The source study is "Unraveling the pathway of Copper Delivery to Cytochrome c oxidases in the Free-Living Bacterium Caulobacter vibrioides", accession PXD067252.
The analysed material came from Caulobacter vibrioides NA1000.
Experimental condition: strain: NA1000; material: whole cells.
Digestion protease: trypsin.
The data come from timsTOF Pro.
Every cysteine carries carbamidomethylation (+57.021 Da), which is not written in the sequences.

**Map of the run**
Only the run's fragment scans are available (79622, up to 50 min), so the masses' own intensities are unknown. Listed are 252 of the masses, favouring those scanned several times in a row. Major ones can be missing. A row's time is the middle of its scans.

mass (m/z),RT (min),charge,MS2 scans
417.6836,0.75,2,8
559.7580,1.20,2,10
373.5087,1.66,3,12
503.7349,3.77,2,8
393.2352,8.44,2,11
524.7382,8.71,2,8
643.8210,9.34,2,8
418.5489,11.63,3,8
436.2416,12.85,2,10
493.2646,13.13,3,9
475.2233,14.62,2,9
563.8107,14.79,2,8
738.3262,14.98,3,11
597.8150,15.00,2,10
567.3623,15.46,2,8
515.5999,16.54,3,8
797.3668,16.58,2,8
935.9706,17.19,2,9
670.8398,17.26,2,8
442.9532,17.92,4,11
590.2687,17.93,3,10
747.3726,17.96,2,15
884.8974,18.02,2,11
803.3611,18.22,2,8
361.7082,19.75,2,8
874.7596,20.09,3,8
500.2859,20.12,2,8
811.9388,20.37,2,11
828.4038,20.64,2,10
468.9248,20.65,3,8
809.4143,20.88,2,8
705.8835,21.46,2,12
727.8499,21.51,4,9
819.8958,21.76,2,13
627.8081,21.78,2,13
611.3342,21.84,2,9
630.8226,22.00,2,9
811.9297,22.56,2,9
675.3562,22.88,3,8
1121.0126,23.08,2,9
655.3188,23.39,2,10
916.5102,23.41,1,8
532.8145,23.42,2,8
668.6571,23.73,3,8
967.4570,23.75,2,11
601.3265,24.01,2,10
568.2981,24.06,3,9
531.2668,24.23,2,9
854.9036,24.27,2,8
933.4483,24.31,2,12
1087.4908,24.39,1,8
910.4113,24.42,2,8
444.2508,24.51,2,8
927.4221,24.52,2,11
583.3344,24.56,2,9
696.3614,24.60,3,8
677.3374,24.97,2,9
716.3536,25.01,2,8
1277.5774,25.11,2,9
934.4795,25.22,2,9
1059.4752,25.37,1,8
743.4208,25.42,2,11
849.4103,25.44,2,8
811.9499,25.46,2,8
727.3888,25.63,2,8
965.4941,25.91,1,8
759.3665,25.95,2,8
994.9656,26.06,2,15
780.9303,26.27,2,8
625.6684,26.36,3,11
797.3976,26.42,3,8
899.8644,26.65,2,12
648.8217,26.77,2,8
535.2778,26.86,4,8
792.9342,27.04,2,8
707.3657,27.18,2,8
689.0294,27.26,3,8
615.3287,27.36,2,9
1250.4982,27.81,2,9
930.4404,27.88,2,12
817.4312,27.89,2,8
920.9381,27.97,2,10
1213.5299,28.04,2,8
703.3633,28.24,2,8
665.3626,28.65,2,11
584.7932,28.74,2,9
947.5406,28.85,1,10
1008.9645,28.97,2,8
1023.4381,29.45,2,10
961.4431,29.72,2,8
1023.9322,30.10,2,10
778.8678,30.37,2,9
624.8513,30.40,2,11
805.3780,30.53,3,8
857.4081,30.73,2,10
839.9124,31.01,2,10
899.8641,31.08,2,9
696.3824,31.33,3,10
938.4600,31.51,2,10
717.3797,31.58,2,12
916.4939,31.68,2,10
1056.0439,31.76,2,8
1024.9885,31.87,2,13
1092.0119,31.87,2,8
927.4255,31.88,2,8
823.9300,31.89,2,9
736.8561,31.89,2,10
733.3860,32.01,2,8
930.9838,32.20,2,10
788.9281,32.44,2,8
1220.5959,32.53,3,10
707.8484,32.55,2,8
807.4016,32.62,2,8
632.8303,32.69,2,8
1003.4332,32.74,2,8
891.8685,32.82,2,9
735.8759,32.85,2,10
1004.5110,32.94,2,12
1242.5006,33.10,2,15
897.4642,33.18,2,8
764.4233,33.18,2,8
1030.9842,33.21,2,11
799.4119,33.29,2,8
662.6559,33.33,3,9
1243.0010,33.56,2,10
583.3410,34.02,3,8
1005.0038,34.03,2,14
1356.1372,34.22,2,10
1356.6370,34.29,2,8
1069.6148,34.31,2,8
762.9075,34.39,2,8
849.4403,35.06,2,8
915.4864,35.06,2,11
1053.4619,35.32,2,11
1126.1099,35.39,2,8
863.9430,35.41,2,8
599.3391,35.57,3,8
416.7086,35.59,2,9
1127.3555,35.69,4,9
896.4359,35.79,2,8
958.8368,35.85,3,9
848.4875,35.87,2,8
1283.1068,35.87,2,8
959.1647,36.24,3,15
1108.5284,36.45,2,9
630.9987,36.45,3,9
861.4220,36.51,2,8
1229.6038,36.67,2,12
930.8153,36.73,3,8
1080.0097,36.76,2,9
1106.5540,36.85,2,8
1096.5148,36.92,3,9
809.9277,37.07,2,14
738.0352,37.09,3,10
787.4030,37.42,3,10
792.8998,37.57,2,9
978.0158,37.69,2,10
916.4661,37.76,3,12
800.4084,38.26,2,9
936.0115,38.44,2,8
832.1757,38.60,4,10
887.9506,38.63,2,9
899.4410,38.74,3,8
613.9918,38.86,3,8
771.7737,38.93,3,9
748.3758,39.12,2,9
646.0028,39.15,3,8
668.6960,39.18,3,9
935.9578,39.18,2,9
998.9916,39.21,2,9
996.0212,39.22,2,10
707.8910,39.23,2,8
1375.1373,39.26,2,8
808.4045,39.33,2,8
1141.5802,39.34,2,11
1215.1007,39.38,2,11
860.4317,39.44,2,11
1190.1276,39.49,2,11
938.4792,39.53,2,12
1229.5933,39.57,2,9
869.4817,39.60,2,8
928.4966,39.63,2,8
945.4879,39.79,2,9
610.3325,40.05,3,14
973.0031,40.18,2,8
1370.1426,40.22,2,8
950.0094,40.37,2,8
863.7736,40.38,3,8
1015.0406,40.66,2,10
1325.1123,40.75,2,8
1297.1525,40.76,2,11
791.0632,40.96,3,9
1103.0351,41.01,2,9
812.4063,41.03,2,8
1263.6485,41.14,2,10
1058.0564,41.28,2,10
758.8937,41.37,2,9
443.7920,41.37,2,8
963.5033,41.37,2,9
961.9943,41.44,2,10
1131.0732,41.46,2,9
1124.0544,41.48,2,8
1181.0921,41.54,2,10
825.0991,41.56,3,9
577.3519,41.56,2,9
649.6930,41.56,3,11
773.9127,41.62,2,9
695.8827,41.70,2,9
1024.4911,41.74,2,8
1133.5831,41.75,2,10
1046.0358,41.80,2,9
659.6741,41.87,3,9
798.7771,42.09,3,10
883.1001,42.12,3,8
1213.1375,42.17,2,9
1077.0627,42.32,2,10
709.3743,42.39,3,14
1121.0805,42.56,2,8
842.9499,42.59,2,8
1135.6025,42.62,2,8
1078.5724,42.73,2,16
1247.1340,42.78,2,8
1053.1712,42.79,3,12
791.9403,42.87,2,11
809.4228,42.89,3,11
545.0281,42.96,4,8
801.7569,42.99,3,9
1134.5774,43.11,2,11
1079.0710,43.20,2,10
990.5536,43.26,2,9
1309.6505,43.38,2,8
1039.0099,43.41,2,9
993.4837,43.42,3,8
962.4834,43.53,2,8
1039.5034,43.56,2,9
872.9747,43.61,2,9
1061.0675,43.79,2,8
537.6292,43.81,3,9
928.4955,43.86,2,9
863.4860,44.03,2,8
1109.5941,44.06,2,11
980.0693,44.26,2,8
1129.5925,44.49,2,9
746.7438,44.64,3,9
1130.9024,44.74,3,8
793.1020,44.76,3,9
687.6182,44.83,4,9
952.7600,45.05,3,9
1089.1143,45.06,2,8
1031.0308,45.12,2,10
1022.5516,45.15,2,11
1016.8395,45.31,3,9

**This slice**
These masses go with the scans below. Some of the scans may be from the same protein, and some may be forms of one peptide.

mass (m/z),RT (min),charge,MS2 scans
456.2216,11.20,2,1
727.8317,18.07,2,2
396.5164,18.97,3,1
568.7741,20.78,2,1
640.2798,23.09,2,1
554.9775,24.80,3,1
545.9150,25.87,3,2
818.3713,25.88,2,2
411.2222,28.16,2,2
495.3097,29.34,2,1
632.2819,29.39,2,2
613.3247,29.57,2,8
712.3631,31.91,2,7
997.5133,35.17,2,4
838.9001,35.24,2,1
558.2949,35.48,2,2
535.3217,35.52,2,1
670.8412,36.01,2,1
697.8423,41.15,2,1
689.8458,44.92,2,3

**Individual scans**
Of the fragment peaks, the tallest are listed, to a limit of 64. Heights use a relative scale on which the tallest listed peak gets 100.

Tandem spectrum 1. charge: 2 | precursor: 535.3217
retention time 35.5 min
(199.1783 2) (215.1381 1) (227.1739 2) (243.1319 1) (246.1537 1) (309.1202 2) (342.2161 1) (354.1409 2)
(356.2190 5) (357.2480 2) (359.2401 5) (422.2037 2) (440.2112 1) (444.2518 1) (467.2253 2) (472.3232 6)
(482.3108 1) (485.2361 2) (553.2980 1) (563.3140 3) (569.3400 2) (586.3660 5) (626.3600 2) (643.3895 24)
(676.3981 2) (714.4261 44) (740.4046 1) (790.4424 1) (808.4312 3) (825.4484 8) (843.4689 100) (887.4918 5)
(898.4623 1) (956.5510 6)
Fragment annotation:
| m/z | ion |
|---|---|
| 246.1537 | y2 +AR |
| 359.2401 | y3 +L |
| 472.3232 | y4 +L |
| 586.3660 | y5 +N |
| 643.3895 | y6 +G |
| 714.4261 | y7 +A |
| 843.4689 | y8 +E |
| 956.5510 | y9 +I |
| 227.1739 | b2 +LI |
| 356.2190 | b3 +E |
| 342.2161 | y3-NH3 |
| 569.3400 | y5-NH3 |
| 626.3600 | y6-NH3 |
| 825.4484 | y8-H2O |
| 199.1783 | a2 |
| 215.1381 | internal-IE-CO |
| 243.1319 | internal-IE |
Likeliest peptide: LIEAGNLLAR (0.99)
Source protein: Isoleucine--tRNA ligase (ileS, Q9AAA5)
Looks chimeric with: ALPNILTSSR [z=2] - y5 563.3140, y6 676.3981, y7 790.4424, y8 887.4918

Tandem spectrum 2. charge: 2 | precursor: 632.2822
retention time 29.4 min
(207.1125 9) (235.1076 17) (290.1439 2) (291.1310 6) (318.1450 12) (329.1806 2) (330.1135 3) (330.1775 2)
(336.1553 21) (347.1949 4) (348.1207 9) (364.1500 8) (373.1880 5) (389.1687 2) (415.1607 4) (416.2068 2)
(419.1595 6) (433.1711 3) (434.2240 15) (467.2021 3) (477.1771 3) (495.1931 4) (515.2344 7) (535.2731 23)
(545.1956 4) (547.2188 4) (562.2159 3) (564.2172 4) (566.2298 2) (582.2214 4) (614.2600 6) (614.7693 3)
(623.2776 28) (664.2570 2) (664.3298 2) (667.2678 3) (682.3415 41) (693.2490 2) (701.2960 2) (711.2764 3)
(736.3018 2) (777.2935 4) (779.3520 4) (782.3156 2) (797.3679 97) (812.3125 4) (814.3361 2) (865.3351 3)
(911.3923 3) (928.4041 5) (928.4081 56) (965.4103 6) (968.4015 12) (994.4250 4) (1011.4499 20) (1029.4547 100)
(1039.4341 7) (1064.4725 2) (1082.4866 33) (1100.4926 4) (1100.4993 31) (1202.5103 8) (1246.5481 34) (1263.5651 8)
Fragment annotation:
| m/z | ion |
|---|---|
| 347.1949 | y3 +EAK |
| 434.2240 | y4 +S |
| 535.2731 | y5 +T |
| 682.3415 | y6 +F |
| 797.3679 | y7 +D |
| 928.4081 | y8 +M |
| 1029.4547 | y9 +T |
| 515.2344 | y9(2+) |
| 1100.4926 | y10 +A |
| 235.1076 | b2 +YA |
| 336.1553 | b3 +T |
| 582.2214 | b5 +MD |
| 329.1806 | y3-H2O |
| 664.3298 | y6-H2O |
| 779.3520 | y7-H2O |
| 1011.4499 | y9-H2O |
| 1082.4866 | y10-H2O |
| 318.1450 | b3-H2O |
| 564.2172 | b5-H2O |
| 711.2764 | b6-H2O |
| 207.1125 | a2 |
| 623.2776 | precursor-H2O(2+) |
| 330.1135 | internal-TMD-H2O |
| 348.1207 | internal-TMD |
| 364.1500 | internal-DFT |
| 389.1687 | internal-TSEA |
| 419.1595 | internal-ATMD |
| 495.1931 | internal-TMDF |
Likeliest peptide: YATMDFTSEAK (0.99)
Source protein: Isoleucine--tRNA ligase (ileS, Q9AAA5)

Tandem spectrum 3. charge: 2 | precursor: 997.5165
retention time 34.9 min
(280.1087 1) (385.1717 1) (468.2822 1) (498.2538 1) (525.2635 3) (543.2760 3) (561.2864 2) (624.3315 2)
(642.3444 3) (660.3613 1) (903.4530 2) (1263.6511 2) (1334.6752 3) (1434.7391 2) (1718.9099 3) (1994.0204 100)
Fragment annotation:
| m/z | ion |
|---|---|
| 1263.6511 | y12 |
| 1334.6752 | y13 +A |
| 1718.9099 | y17 |
| 561.2864 | b6 |
| 660.3613 | b7 +V |
| 903.4530 | b10 +AGD |
| 543.2760 | b6-H2O |
| 642.3444 | b7-H2O |
| 1994.0204 | precursor |
Likeliest peptide: TSSATLVAGDAGAFRVDEVK (0.90)
Source protein: Isoleucine--tRNA ligase (ileS, Q9AAA5)

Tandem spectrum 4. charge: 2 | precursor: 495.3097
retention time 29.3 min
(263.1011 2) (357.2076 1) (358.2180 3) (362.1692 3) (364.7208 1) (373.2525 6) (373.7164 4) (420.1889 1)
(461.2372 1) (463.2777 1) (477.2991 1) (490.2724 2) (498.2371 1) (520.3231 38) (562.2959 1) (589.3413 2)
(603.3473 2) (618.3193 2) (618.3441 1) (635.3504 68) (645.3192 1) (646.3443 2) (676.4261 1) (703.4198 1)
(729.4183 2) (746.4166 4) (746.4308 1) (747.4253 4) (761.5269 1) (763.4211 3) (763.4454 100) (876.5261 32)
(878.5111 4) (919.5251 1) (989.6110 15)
Fragment annotation:
| m/z | ion |
|---|---|
| 373.2525 | y3 +VVR |
| 520.3231 | y4 +F |
| 635.3504 | y5 +D |
| 763.4454 | y6 +K |
| 876.5261 | y7 +L |
| 618.3193 | y5-NH3 |
| 746.4166 | y6-NH3 |
| 373.7164 | y6-NH3(2+) |
| 989.6110 | precursor |
| 263.1011 | internal-DF |
| 362.1692 | internal-DFV |
| 461.2372 | internal-DFVV |
Likeliest peptide: ILKDFVVR (0.99)
Source protein: Isoleucine--tRNA ligase (ileS, Q9AAA5)

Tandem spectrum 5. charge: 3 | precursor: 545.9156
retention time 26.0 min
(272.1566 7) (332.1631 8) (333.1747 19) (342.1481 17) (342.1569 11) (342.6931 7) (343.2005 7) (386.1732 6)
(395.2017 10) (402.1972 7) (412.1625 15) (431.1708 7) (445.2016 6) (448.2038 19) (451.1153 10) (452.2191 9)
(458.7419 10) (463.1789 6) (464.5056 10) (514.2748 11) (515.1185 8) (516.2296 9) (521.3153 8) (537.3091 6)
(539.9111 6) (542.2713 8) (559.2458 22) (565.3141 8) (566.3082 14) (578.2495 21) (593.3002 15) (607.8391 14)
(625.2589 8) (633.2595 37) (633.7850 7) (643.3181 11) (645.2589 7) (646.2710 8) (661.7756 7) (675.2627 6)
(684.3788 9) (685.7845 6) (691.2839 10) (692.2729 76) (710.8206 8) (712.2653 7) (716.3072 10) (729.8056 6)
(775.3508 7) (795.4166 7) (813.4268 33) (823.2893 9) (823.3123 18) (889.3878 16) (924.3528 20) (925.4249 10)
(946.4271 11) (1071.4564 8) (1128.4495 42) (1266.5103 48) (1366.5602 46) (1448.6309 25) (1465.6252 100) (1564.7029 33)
Fragment annotation:
| m/z | ion |
|---|---|
| 333.1747 | y3 +GEK |
| 448.2038 | y4 +N[+0.9840] |
| 692.2729 | y6 +DE |
| 823.3123 | y7 +M |
| 412.1625 | y7(2+) |
| 924.3528 | y8 +T |
| 1128.4495 | y10 +GF |
| 633.2595 | y11(2+) +H |
| 1366.5602 | y12 +T |
| 1465.6252 | y13 +V |
| 1564.7029 | y14 +V |
| 565.3141 | b6 |
| 813.4268 | b8 +FT |
| 675.2627 | y12-NH3(2+) |
| 795.4166 | b8-H2O |
| 539.9111 | precursor-H2O(3+) |
| 342.1569 | internal-HGF |
| 395.2017 | internal-VTHG |
Likeliest peptide: AVVTHGFTMDEN[+0.9840]GEK (0.99)
Source protein: Isoleucine--tRNA ligase (ileS, Q9AAA5)

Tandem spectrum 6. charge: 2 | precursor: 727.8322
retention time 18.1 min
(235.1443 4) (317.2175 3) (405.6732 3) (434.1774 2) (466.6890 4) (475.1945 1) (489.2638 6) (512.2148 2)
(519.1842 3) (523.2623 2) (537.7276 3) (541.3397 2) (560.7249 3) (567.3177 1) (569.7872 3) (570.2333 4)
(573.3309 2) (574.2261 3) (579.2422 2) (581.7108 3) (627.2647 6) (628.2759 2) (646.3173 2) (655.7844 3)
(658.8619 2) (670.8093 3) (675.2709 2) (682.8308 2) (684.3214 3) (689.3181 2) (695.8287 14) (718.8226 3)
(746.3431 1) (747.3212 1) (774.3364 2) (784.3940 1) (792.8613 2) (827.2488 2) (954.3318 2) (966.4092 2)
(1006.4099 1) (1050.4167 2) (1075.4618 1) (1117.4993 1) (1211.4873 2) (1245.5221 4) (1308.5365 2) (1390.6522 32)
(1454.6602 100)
Fragment annotation:
| m/z | ion |
|---|---|
| 317.2175 | y3 +AVK |
| 489.2638 | y5 +GD |
| 966.4092 | b7 |
| 512.2148 | b8(2+) +G |
| 1308.5365 | b11 +DAV |
| 774.3364 | b6-CH4SO |
| 475.1945 | b7-NH3(2+) |
| 1006.4099 | b8-NH3 |
| 560.7249 | b9-H2O(2+) |
| 695.8287 | precursor-CH4SO(2+) |
| 718.8226 | precursor-H2O(2+) |
| 1454.6602 | precursor |
Likeliest peptide: M[+15.9949]REEEFQGDAVK (0.90)
Source protein: Methyl-accepting chemotaxis protein (CCNA_02364, A0A0H3CBW6)

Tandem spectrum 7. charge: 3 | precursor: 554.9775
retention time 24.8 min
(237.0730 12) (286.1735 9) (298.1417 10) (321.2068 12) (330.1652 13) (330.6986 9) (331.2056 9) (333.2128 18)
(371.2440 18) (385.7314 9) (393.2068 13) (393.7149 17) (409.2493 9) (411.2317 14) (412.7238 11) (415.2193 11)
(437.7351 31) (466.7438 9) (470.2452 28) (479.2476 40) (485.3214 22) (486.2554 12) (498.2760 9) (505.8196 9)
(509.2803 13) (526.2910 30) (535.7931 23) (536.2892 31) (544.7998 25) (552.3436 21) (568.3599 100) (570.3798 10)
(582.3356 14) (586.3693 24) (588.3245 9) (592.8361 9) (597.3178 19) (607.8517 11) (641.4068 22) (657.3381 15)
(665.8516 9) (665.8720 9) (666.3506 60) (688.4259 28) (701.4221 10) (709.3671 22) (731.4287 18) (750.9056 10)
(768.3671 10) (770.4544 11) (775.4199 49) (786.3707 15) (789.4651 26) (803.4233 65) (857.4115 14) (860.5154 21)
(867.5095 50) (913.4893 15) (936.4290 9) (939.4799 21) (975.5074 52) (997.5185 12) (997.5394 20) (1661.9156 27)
Fragment annotation:
| m/z | ion |
|---|---|
| 789.4651 | y7 |
| 860.5154 | y8 +A |
| 775.4199 | y14(2+) |
| 803.4233 | b7 |
| 437.7351 | b8(2+) +A |
| 665.8720 | b13(2+) |
| 393.2068 | b7-H2O(2+) |
| 286.1735 | a3 |
Likeliest peptide: LAEDVFKAAKVASWK (0.75)
Source protein: Isoleucine--tRNA ligase (ileS, Q9AAA5), if the peptide is right

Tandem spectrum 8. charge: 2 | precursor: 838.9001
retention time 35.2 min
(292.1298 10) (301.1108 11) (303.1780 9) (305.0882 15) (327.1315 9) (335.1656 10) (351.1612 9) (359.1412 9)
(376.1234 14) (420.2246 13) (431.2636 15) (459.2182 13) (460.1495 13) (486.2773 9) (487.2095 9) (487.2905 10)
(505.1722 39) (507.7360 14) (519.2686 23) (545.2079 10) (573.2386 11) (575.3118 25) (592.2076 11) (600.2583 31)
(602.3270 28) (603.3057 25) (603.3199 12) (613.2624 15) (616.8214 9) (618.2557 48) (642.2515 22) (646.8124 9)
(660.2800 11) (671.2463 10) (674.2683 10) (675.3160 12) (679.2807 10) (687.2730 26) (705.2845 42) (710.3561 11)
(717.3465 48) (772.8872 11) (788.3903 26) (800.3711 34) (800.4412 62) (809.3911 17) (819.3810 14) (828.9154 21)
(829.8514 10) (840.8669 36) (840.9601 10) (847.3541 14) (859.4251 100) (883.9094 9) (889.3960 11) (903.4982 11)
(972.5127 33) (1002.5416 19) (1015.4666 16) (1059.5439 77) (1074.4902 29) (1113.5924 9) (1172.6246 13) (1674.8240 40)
Fragment annotation:
| m/z | ion |
|---|---|
| 303.1780 | y2 +QR |
| 487.2905 | y4 +LA |
| 602.3270 | y5 +D |
| 717.3465 | y6 +D |
| 788.3903 | y7 +A |
| 859.4251 | y8 +A |
| 972.5127 | y9 +I |
| 1059.5439 | y10 +S |
| 1172.6246 | y11 +I |
| 305.0882 | b3 +SGC |
| 376.1234 | b4 +A |
| 505.1722 | b5 +E |
| 618.2557 | b6 +I |
| 705.2845 | b7 +S |
| 889.3960 | b9 +IA |
| 687.2730 | b7-H2O |
| 800.3711 | b8-H2O |
Likeliest peptide: SGCAEISIAADDLAQR (0.99)
Source protein: Methyl-accepting chemotaxis protein (CCNA_02364, A0A0H3CBW6)

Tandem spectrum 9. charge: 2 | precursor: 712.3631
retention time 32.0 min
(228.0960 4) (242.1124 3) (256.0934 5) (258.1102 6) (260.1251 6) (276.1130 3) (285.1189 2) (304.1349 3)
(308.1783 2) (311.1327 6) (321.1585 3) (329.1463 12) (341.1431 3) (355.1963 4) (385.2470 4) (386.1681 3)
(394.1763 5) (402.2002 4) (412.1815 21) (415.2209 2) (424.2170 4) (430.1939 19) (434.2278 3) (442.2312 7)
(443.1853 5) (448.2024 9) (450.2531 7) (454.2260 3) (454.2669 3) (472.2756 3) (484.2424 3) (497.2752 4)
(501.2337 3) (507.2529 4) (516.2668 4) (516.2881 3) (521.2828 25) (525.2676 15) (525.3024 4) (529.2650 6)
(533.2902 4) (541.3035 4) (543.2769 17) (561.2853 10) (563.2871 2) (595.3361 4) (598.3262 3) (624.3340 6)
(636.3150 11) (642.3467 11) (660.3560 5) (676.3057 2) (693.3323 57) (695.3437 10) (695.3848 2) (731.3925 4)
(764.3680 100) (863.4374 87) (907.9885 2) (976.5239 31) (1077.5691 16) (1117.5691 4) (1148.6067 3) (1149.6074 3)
Against scan 3, the neutral mass is about 570.31 Da lighter. Recurring here: that scan's b6 and b7. Shifted by that mass: scan 3's y12 to 693.3323 (y7 here), y13 to 764.3680 (y8 here), y17 to 1148.6067 (y12 here).
Fragment annotation:
| m/z | ion |
|---|---|
| 521.2828 | y5 |
| 636.3150 | y6 +D |
| 693.3323 | y7 +G |
| 764.3680 | y8 +A |
| 863.4374 | y9 +V |
| 976.5239 | y10 +L |
| 1077.5691 | y11 +T |
| 1148.6067 | y12 +A |
| 448.2024 | b5 |
| 561.2853 | b6 +L |
| 660.3560 | b7 +V |
| 731.3925 | b8 +A |
| 676.3057 | y7-NH3 |
| 258.1102 | b3-H2O |
| 329.1463 | b4-H2O |
| 430.1939 | b5-H2O |
| 543.2769 | b6-H2O |
| 642.3467 | b7-H2O |
| 533.2902 | a6 |
| 242.1124 | internal-SAT-H2O |
| 260.1251 | internal-SAT |
| 385.2470 | internal-ATLV |
| 1149.6074 | y12 iso1 |
Likeliest peptide: TSSATLVAGDAGAFR (0.99)
Source protein: Isoleucine--tRNA ligase (ileS, Q9AAA5)

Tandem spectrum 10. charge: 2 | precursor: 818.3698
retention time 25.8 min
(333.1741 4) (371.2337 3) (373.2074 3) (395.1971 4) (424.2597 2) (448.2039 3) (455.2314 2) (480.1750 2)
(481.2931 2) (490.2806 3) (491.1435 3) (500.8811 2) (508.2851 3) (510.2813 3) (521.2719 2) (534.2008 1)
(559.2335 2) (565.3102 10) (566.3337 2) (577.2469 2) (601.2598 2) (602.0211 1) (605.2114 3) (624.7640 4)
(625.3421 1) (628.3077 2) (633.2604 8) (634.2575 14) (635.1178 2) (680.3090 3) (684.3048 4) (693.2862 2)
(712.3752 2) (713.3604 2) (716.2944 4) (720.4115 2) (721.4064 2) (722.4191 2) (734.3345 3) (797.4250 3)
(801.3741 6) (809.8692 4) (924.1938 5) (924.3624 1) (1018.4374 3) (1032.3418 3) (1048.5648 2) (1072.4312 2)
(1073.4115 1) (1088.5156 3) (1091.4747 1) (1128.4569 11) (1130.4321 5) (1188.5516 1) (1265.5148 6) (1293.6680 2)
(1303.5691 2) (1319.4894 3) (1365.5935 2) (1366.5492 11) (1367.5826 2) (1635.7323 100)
Same neutral mass as scan 5, at another charge and at about the same time. The peaks in common include scan 5's b6, y3, y4, y8, y10, y11(2+) and y12.
Fragment annotation:
| m/z | ion |
|---|---|
| 333.1741 | y3 +GEK |
| 448.2039 | y4 +N[+0.9840] |
| 577.2469 | y5 +E |
| 924.3624 | y8 +TMD |
| 1128.4569 | y10 +GF |
| 1265.5148 | y11 +H |
| 633.2604 | y11(2+) |
| 1366.5492 | y12 +T |
| 371.2337 | b4 |
| 508.2851 | b5 +H |
| 565.3102 | b6 +G |
| 712.3752 | b7 +F |
| 1188.5516 | b11 |
| 1303.5691 | b12 +N[+0.9840] |
| 559.2335 | y5-H2O |
| 490.2806 | b5-H2O |
| 809.8692 | precursor-NH3(2+) |
| 1635.7323 | precursor |
| 491.1435 | internal-MDEN[+0.9840] |
Likeliest peptide: AVVTHGFTMDEN[+0.9840]GEK (0.99)
Source protein: Isoleucine--tRNA ligase (ileS, Q9AAA5)

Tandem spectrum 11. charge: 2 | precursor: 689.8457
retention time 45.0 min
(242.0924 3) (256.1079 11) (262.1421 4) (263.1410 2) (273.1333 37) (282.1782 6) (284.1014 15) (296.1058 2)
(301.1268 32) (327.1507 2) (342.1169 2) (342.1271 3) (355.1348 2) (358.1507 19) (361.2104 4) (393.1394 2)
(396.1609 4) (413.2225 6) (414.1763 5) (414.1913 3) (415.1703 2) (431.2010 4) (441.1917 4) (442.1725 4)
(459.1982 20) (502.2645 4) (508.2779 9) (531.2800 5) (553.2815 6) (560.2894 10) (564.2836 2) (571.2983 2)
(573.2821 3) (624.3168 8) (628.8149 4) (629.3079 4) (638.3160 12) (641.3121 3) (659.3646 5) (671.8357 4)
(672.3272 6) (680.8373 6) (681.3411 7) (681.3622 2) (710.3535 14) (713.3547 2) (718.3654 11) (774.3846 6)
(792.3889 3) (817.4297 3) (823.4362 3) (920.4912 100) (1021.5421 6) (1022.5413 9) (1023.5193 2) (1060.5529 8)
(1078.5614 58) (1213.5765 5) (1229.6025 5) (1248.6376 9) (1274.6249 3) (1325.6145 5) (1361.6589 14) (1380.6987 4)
Fragment annotation:
| m/z | ion |
|---|---|
| 262.1421 | y2 +DK |
| 361.2104 | y3 +V |
| 508.2779 | y4 +F |
| 710.3535 | y6 +AM |
| 823.4362 | y7 +L |
| 920.4912 | y8 +P |
| 1021.5421 | y9 +T |
| 1078.5614 | y10 +G |
| 301.1268 | b2 +NW |
| 358.1507 | b3 +G |
| 459.1982 | b4 +T |
| 502.2645 | y9-H2O(2+) |
| 1060.5529 | y10-H2O |
| 624.3168 | y11-NH3(2+) |
| 284.1014 | b2-NH3 |
| 441.1917 | b4-H2O |
| 442.1725 | b4-NH3 |
| 273.1333 | a2 |
| 431.2010 | a4 |
| 680.8373 | precursor-H2O(2+) |
| 681.3411 | precursor-NH3(2+) |
| 413.2225 | internal-PLAM |
| 560.2894 | internal-PLAMF |
Likeliest peptide: NWGTPLAMFVDK (0.99)
Source protein: Isoleucine--tRNA ligase (ileS, Q9AAA5)

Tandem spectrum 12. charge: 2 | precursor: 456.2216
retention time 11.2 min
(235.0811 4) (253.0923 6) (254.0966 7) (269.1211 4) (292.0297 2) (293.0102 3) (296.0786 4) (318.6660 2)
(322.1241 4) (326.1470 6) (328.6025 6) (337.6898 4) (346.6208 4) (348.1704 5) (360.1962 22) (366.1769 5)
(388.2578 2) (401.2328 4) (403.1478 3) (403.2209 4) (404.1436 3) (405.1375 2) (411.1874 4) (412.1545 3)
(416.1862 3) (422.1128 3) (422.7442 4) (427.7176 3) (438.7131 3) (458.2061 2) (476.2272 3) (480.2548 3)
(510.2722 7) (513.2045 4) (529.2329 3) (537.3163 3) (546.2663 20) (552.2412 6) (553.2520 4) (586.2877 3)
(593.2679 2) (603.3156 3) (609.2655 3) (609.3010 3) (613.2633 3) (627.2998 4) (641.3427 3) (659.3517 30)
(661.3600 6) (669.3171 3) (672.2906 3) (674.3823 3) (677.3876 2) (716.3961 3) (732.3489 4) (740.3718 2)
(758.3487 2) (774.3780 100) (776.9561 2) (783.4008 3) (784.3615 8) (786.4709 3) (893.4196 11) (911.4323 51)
Fragment annotation:
| m/z | ion |
|---|---|
| 360.1962 | y3 +GQR |
| 546.2663 | y5 +AD |
| 659.3517 | y6 +L |
| 774.3780 | y7 +D |
| 253.0923 | b2 +HD |
| 366.1769 | b3 +L |
| 552.2412 | b5 +AD |
| 609.2655 | b6 +G |
| 458.2061 | y4-NH3 |
| 529.2329 | y5-NH3 |
| 641.3427 | y6-H2O |
| 235.0811 | b2-H2O |
| 348.1704 | b3-H2O |
| 911.4323 | precursor |
Likeliest peptide: HDLADGQR (0.99)
Source protein: Methyl-accepting chemotaxis protein (CCNA_02364, A0A0H3CBW6)

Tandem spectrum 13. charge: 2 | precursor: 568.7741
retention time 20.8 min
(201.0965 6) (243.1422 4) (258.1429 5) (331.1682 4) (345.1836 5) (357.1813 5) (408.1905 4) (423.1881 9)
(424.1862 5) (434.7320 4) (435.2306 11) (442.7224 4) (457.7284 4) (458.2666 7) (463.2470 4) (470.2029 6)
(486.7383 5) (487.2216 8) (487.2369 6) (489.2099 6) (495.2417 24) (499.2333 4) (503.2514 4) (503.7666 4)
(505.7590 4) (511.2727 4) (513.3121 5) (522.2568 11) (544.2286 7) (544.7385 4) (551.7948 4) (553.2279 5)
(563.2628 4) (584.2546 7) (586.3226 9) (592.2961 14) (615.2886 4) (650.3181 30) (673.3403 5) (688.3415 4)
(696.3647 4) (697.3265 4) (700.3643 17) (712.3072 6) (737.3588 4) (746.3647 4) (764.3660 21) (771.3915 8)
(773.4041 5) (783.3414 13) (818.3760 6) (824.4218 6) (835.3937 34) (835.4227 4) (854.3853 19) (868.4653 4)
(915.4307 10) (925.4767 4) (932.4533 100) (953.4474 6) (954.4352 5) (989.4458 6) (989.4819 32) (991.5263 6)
Fragment annotation:
| m/z | ion |
|---|---|
| 423.1881 | y3 +M[+15.9949]EK |
| 522.2568 | y4 +V |
| 650.3181 | y6 +GA |
| 764.3660 | y7 +N |
| 835.3937 | y8 +A |
| 932.4533 | y9 +P |
| 989.4819 | y10 +G |
| 495.2417 | y10(2+) |
| 487.2369 | b5 |
| 615.2886 | b7 +GA |
| 258.1429 | y2-H2O |
| 586.3226 | y6-CH4SO |
| 700.3643 | y7-CH4SO |
| 746.3647 | y7-H2O |
| 818.3760 | y8-NH3 |
| 915.4307 | y9-NH3 |
| 457.7284 | y9-H2O(2+) |
| 925.4767 | y10-CH4SO |
| 470.2029 | b5-NH3 |
| 697.3265 | b8-NH3 |
Likeliest peptide: FGPANGAVM[+15.9949]EK (0.99)
Source protein: Isoleucine--tRNA ligase (ileS, Q9AAA5)

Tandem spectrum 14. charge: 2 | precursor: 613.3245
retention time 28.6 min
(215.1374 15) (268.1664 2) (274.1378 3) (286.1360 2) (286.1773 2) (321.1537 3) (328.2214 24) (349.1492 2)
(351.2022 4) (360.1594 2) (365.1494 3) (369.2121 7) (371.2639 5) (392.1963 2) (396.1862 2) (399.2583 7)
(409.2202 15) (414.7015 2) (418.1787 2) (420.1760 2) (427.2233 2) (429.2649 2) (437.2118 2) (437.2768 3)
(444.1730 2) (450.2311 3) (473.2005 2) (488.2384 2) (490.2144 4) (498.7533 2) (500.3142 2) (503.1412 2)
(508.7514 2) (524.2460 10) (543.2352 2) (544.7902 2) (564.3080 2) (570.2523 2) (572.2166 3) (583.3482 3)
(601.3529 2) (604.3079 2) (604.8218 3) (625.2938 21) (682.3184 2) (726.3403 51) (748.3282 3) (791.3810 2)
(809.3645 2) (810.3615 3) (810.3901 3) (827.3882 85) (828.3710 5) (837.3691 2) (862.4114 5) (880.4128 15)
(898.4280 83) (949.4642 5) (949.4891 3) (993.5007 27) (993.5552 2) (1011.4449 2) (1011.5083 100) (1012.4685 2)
Fragment annotation:
| m/z | ion |
|---|---|
| 409.2202 | y3 +AYR |
| 524.2460 | y4 +D |
| 625.2938 | y5 +T |
| 726.3403 | y6 +T |
| 827.3882 | y7 +T |
| 898.4280 | y8 +A |
| 1011.5083 | y9 +L |
| 215.1374 | b2 +TI |
| 328.2214 | b3 +L |
| 399.2583 | b4 +A |
| 500.3142 | b5 +T |
| 601.3529 | b6 +T |
| 321.1537 | y2-NH3 |
| 392.1963 | y3-NH3 |
| 809.3645 | y7-H2O |
| 810.3615 | y7-NH3 |
| 880.4128 | y8-H2O |
| 993.5007 | y9-H2O |
| 583.3482 | b6-H2O |
| 371.2639 | a4 |
| 604.3079 | precursor-H2O(2+) |
| 604.8218 | precursor-NH3(2+) |
| 268.1664 | internal-LAT-H2O |
| 274.1378 | internal-ATT |
| 286.1773 | internal-LAT |
Likeliest peptide: TILATTTDAYR (0.99)
Source protein: Isoleucine--tRNA ligase (ileS, Q9AAA5)

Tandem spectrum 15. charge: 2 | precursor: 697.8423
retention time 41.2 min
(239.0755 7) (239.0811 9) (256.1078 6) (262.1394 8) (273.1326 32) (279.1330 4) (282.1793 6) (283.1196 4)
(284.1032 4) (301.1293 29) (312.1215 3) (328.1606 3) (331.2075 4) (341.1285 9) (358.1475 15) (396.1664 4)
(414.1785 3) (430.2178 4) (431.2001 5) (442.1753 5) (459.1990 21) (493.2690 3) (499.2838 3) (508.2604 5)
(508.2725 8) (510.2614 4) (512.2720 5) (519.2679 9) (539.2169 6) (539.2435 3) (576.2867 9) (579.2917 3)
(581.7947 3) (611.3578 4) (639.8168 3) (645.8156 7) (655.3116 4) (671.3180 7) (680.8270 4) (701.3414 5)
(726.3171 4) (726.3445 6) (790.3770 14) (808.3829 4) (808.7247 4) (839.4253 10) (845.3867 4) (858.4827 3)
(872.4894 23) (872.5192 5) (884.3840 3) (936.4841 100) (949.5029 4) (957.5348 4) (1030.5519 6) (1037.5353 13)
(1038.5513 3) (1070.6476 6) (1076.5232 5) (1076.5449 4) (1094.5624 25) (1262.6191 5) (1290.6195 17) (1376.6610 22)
Relative to scan 11, this peptide measures about 15.99 Da heavier. Recurring here: that scan's b2, b3, b4, y2 and y4. Shifted by that mass: scan 11's y6 to 726.3445, y7 to 839.4253, y8 to 936.4841, y9 to 1037.5353, y10 to 1094.5624.
Fragment annotation:
| m/z | ion |
|---|---|
| 262.1394 | y2 +DK |
| 508.2725 | y4 +FV |
| 655.3116 | y5 +M[+15.9949] |
| 726.3445 | y6 +A |
| 839.4253 | y7 +L |
| 936.4841 | y8 +P |
| 1037.5353 | y9 +T |
| 519.2679 | y9(2+) |
| 1094.5624 | y10 +G |
| 301.1293 | b2 +NW |
| 358.1475 | b3 +G |
| 459.1990 | b4 +T |
| 872.4894 | y8-CH4SO |
| 510.2614 | y9-H2O(2+) |
| 1030.5519 | y10-CH4SO |
| 1076.5449 | y10-H2O |
| 1262.6191 | y11-H2O |
| 283.1196 | b2-H2O |
| 284.1032 | b2-NH3 |
| 341.1285 | b3-NH3 |
| 442.1753 | b4-NH3 |
| 539.2169 | b5-NH3 |
| 273.1326 | a2 |
| 431.2001 | a4 |
| 282.1793 | internal-PLA |
| 576.2867 | internal-PLAM[+15.9949]F |
Likeliest peptide: NWGTPLAM[+15.9949]FVDK (0.99)
Source protein: Isoleucine--tRNA ligase (ileS, Q9AAA5)

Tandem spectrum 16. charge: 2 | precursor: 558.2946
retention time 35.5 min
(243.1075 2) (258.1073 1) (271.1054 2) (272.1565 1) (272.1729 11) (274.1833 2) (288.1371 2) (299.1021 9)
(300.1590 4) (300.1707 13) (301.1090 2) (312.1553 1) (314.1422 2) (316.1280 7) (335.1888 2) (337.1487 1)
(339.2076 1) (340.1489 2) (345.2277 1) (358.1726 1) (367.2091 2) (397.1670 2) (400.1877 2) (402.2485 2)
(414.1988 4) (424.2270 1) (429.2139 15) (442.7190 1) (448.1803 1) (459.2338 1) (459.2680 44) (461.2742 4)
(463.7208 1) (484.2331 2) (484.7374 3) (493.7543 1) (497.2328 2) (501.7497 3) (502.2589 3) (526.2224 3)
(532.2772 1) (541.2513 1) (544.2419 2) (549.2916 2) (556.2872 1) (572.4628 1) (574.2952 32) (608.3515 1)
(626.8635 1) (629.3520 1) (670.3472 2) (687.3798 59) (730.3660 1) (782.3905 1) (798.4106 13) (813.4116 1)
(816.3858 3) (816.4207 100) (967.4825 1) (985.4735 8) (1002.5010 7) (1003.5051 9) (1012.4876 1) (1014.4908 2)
Fragment annotation:
| m/z | ion |
|---|---|
| 402.2485 | y3 +QVR |
| 459.2680 | y4 +G |
| 574.2952 | y5 +D |
| 687.3798 | y6 +L |
| 816.4207 | y7 +E |
| 1002.5010 | y8 +W |
| 501.7497 | y8(2+) |
| 300.1707 | b2 +LW |
| 429.2139 | b3 +E |
| 556.2872 | y5-H2O |
| 670.3472 | y6-NH3 |
| 335.1888 | y6-H2O(2+) |
| 798.4106 | y7-H2O |
| 985.4735 | y8-NH3 |
| 272.1729 | a2 |
| 549.2916 | precursor-H2O(2+) |
| 288.1371 | internal-WE-CO |
| 316.1280 | internal-WE |
| 414.1988 | internal-LDGQ |
| 544.2419 | internal-WELD |
Likeliest peptide: LWELDGQVR (0.99)
Source protein: Isoleucine--tRNA ligase (ileS, Q9AAA5)

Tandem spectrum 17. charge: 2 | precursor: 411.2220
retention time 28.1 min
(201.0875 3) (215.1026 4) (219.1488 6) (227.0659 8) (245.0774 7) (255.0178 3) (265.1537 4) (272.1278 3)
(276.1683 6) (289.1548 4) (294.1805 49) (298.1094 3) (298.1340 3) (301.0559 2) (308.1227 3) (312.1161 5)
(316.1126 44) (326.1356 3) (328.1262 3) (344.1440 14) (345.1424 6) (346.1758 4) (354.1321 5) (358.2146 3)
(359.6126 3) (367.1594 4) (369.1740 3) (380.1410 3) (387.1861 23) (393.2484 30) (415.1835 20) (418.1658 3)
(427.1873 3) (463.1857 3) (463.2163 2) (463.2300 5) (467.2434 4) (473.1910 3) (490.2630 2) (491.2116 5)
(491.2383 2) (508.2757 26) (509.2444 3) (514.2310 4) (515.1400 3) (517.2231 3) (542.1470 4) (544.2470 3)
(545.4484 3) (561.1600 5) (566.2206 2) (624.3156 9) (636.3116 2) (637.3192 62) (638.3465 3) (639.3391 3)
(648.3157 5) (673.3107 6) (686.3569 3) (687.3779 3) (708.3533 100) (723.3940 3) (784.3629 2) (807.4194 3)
Fragment annotation:
| m/z | ion |
|---|---|
| 294.1805 | y2 +FK |
| 393.2484 | y3 +V |
| 508.2757 | y4 +D |
| 637.3192 | y5 +E |
| 708.3533 | y6 +A |
| 276.1683 | y2-H2O |
| 490.2630 | y4-H2O |
| 201.0875 | internal-AE |
| 215.1026 | internal-DV |
| 227.0659 | internal-ED-H2O |
| 245.0774 | internal-ED |
| 316.1126 | internal-AED |
| 326.1356 | internal-EDV-H2O |
| 344.1440 | internal-EDV |
| 415.1835 | internal-AEDV |
| 491.2116 | internal-EDVF |
Likeliest peptide: LAEDVFK (0.99)
Source protein: Isoleucine--tRNA ligase (ileS, Q9AAA5)

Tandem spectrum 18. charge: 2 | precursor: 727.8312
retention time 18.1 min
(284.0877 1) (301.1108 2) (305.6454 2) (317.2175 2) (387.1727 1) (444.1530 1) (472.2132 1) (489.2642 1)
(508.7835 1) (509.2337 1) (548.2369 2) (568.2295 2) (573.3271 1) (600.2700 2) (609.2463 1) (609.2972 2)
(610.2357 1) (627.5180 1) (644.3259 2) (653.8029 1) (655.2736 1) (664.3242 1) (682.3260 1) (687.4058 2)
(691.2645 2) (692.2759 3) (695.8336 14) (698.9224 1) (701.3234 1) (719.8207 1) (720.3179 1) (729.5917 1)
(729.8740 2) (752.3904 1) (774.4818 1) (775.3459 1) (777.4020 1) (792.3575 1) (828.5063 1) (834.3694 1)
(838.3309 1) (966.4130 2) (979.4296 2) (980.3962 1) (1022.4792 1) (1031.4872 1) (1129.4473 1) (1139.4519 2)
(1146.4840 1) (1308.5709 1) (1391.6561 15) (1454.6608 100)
Same precursor as scan 6 and at about the same time. Shared peaks include that scan's b7, y3 and y5.
Fragment annotation:
| m/z | ion |
|---|---|
| 317.2175 | y3 +AVK |
| 489.2642 | y5 +GD |
| 1022.4792 | y9 |
| 691.2645 | b5 |
| 838.3309 | b6 +F |
| 966.4130 | b7 +Q |
| 1308.5709 | b11 |
| 695.8336 | precursor-CH4SO(2+) |
| 1454.6608 | precursor |
Likeliest peptide: M[+15.9949]REEEFQGDAVK (0.90)
Source protein: Methyl-accepting chemotaxis protein (CCNA_02364, A0A0H3CBW6)

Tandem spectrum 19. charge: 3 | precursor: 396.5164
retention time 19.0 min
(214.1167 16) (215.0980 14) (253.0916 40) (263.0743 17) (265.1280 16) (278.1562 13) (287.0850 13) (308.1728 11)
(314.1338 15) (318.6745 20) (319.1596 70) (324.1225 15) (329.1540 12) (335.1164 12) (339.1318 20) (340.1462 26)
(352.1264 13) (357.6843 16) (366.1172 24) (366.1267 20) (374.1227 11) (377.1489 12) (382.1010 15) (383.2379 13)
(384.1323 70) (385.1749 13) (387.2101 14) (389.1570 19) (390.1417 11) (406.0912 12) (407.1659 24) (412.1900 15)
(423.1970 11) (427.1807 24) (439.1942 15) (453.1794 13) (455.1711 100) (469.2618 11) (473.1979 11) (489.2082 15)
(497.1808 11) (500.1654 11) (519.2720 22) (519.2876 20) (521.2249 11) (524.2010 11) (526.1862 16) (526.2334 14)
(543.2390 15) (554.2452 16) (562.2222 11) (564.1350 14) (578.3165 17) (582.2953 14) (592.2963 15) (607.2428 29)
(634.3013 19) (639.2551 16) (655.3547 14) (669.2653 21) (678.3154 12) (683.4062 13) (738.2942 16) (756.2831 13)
Fragment annotation:
| m/z | ion |
|---|---|
| 319.1596 | y3 +DGK |
| 519.2720 | y5 +SL |
| 634.3013 | y6 +D |
| 384.1323 | b3 +MDH |
| 455.1711 | b4 +A |
| 554.2452 | b5 +V |
| 669.2653 | b6 +D |
| 756.2831 | b7 +S |
| 521.2249 | b10(2+) +LDG |
| 366.1267 | b3-H2O |
| 738.2942 | b7-H2O |
| 308.1728 | internal-HAV |
| 423.1970 | internal-DHAV |
Likeliest peptide: MDHAVDSLDGK (0.99)
Source protein: Isoleucine--tRNA ligase (ileS, Q9AAA5)

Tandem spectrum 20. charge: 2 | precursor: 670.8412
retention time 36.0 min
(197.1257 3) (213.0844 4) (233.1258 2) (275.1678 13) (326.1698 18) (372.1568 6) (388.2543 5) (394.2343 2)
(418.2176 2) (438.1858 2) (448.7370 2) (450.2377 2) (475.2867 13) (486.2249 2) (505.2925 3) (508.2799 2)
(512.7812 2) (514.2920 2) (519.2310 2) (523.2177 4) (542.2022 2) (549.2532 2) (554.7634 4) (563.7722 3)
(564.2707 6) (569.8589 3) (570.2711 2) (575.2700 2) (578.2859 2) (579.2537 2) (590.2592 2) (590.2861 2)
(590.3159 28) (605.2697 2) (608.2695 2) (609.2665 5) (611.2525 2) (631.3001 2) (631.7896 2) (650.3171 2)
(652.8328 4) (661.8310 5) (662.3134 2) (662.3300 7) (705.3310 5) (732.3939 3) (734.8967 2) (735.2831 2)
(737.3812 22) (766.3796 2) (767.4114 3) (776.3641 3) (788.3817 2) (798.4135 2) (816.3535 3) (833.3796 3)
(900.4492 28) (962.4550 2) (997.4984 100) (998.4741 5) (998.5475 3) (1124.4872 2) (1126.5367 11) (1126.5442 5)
Fragment annotation:
| m/z | ion |
|---|---|
| 275.1678 | y3 +AGK |
| 388.2543 | y4 +I |
| 475.2867 | y5 +S |
| 590.3159 | y6 +D |
| 737.3812 | y7 +F |
| 900.4492 | y8 +Y |
| 997.4984 | y9 +P |
| 1126.5442 | y10 +E |
| 563.7722 | y10(2+) |
| 554.7634 | y10-H2O(2+) |
| 197.1257 | b2-H2O |
| 326.1698 | b3-H2O |
| 661.8310 | precursor-H2O(2+) |
| 662.3300 | precursor-NH3(2+) |
| 523.2177 | internal-PYFD |
Likeliest peptide: LTEPYFDSIAGK (0.99)
Source protein: Methyl-accepting chemotaxis protein (CCNA_02364, A0A0H3CBW6)

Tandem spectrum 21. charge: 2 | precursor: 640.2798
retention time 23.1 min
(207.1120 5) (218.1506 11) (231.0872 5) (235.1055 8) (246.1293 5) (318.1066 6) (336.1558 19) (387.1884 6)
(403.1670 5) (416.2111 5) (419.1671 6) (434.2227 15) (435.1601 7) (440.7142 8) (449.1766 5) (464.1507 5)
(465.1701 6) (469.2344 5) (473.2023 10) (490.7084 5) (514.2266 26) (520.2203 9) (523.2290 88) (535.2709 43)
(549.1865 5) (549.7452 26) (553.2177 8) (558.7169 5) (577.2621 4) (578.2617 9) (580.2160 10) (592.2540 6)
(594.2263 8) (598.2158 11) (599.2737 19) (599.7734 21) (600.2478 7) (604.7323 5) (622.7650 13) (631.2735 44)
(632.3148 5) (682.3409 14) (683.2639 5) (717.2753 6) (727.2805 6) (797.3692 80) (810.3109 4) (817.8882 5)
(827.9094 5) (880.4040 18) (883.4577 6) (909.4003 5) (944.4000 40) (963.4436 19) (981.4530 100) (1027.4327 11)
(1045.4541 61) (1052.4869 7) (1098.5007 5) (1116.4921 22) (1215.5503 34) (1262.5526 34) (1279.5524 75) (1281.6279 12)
Against scan 2, the neutral mass is about 16.00 Da heavier. The peaks in common include that scan's b2, b3, y4, y5, y6 and y7. Moved by the same mass, divided by the ion's charge: scan 2's b5 to 598.2158, y8 to 944.4000, y9 to 1045.4541, y9(2+) to 523.2290, y10 to 1116.4921.
Fragment annotation:
| m/z | ion |
|---|---|
| 218.1506 | y2 +AK |
| 434.2227 | y4 +SE |
| 535.2709 | y5 +T |
| 682.3409 | y6 +F |
| 797.3692 | y7 +D |
| 944.4000 | y8 +M[+15.9949] |
| 1045.4541 | y9 +T |
| 523.2290 | y9(2+) |
| 1116.4921 | y10 +A |
| 235.1055 | b2 +YA |
| 336.1558 | b3 +T |
| 598.2158 | b5 +M[+15.9949]D |
| 416.2111 | y4-H2O |
| 880.4040 | y8-CH4SO |
| 981.4530 | y9-CH4SO |
| 1027.4327 | y9-H2O |
| 514.2266 | y9-H2O(2+) |
| 1052.4869 | y10-CH4SO |
| 549.7452 | y10-H2O(2+) |
| 580.2160 | b5-H2O |
| 727.2805 | b6-H2O |
| 207.1120 | a2 |
| 631.2735 | precursor-H2O(2+) |
| 1279.5524 | precursor |
Likeliest peptide: YATM[+15.9949]DFTSEAK (0.99)
Source protein: Isoleucine--tRNA ligase (ileS, Q9AAA5)

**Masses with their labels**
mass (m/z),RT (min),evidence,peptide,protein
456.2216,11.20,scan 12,HDLADGQR,Methyl-accepting chemotaxis protein (A0A0H3CBW6)
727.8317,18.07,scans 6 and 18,M[+15.9949]REEEFQGDAVK,Methyl-accepting chemotaxis protein (A0A0H3CBW6)
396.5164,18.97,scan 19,MDHAVDSLDGK,ileS
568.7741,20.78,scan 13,FGPANGAVM[+15.9949]EK,ileS
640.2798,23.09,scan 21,YATM[+15.9949]DFTSEAK,ileS
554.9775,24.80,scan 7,LAEDVFKAAKVASWK (uncertain),"ileS, if the peptide is right"
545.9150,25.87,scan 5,AVVTHGFTMDEN[+0.9840]GEK,ileS
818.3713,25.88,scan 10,AVVTHGFTMDEN[+0.9840]GEK,ileS
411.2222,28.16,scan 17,LAEDVFK,ileS
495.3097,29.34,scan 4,ILKDFVVR,ileS
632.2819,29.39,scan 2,YATMDFTSEAK,ileS
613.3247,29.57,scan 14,TILATTTDAYR,ileS
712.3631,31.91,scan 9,TSSATLVAGDAGAFR,ileS
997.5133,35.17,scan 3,TSSATLVAGDAGAFRVDEVK,ileS
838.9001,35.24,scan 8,SGCAEISIAADDLAQR,Methyl-accepting chemotaxis protein (A0A0H3CBW6)
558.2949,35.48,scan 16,LWELDGQVR,ileS
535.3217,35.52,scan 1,LIEAGNLLAR,ileS
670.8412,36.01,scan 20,LTEPYFDSIAGK,Methyl-accepting chemotaxis protein (A0A0H3CBW6)
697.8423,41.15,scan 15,NWGTPLAM[+15.9949]FVDK,ileS
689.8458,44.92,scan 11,NWGTPLAMFVDK,ileS

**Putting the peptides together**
- Scans 1, 2, 3, 4, 5, 9, 10, 11, 13, 14, 15, 16, 17, 19 and 21: 12 peptides of Isoleucine--tRNA ligase (ileS, Q9AAA5). These scans cover residues 85-92, 169-179, 297-303, 410-430, 459-469, 510-521, 628-642, 683-693, 732-740 and 901-920 of its 969 residues. Scan 7 may belong here too.
- Scans 6, 8, 12, 18 and 20: 4 peptides of Methyl-accepting chemotaxis protein (CCNA_02364, A0A0H3CBW6). These scans cover residues 176-187, 389-396, 449-460 and 488-503 of its 781 residues.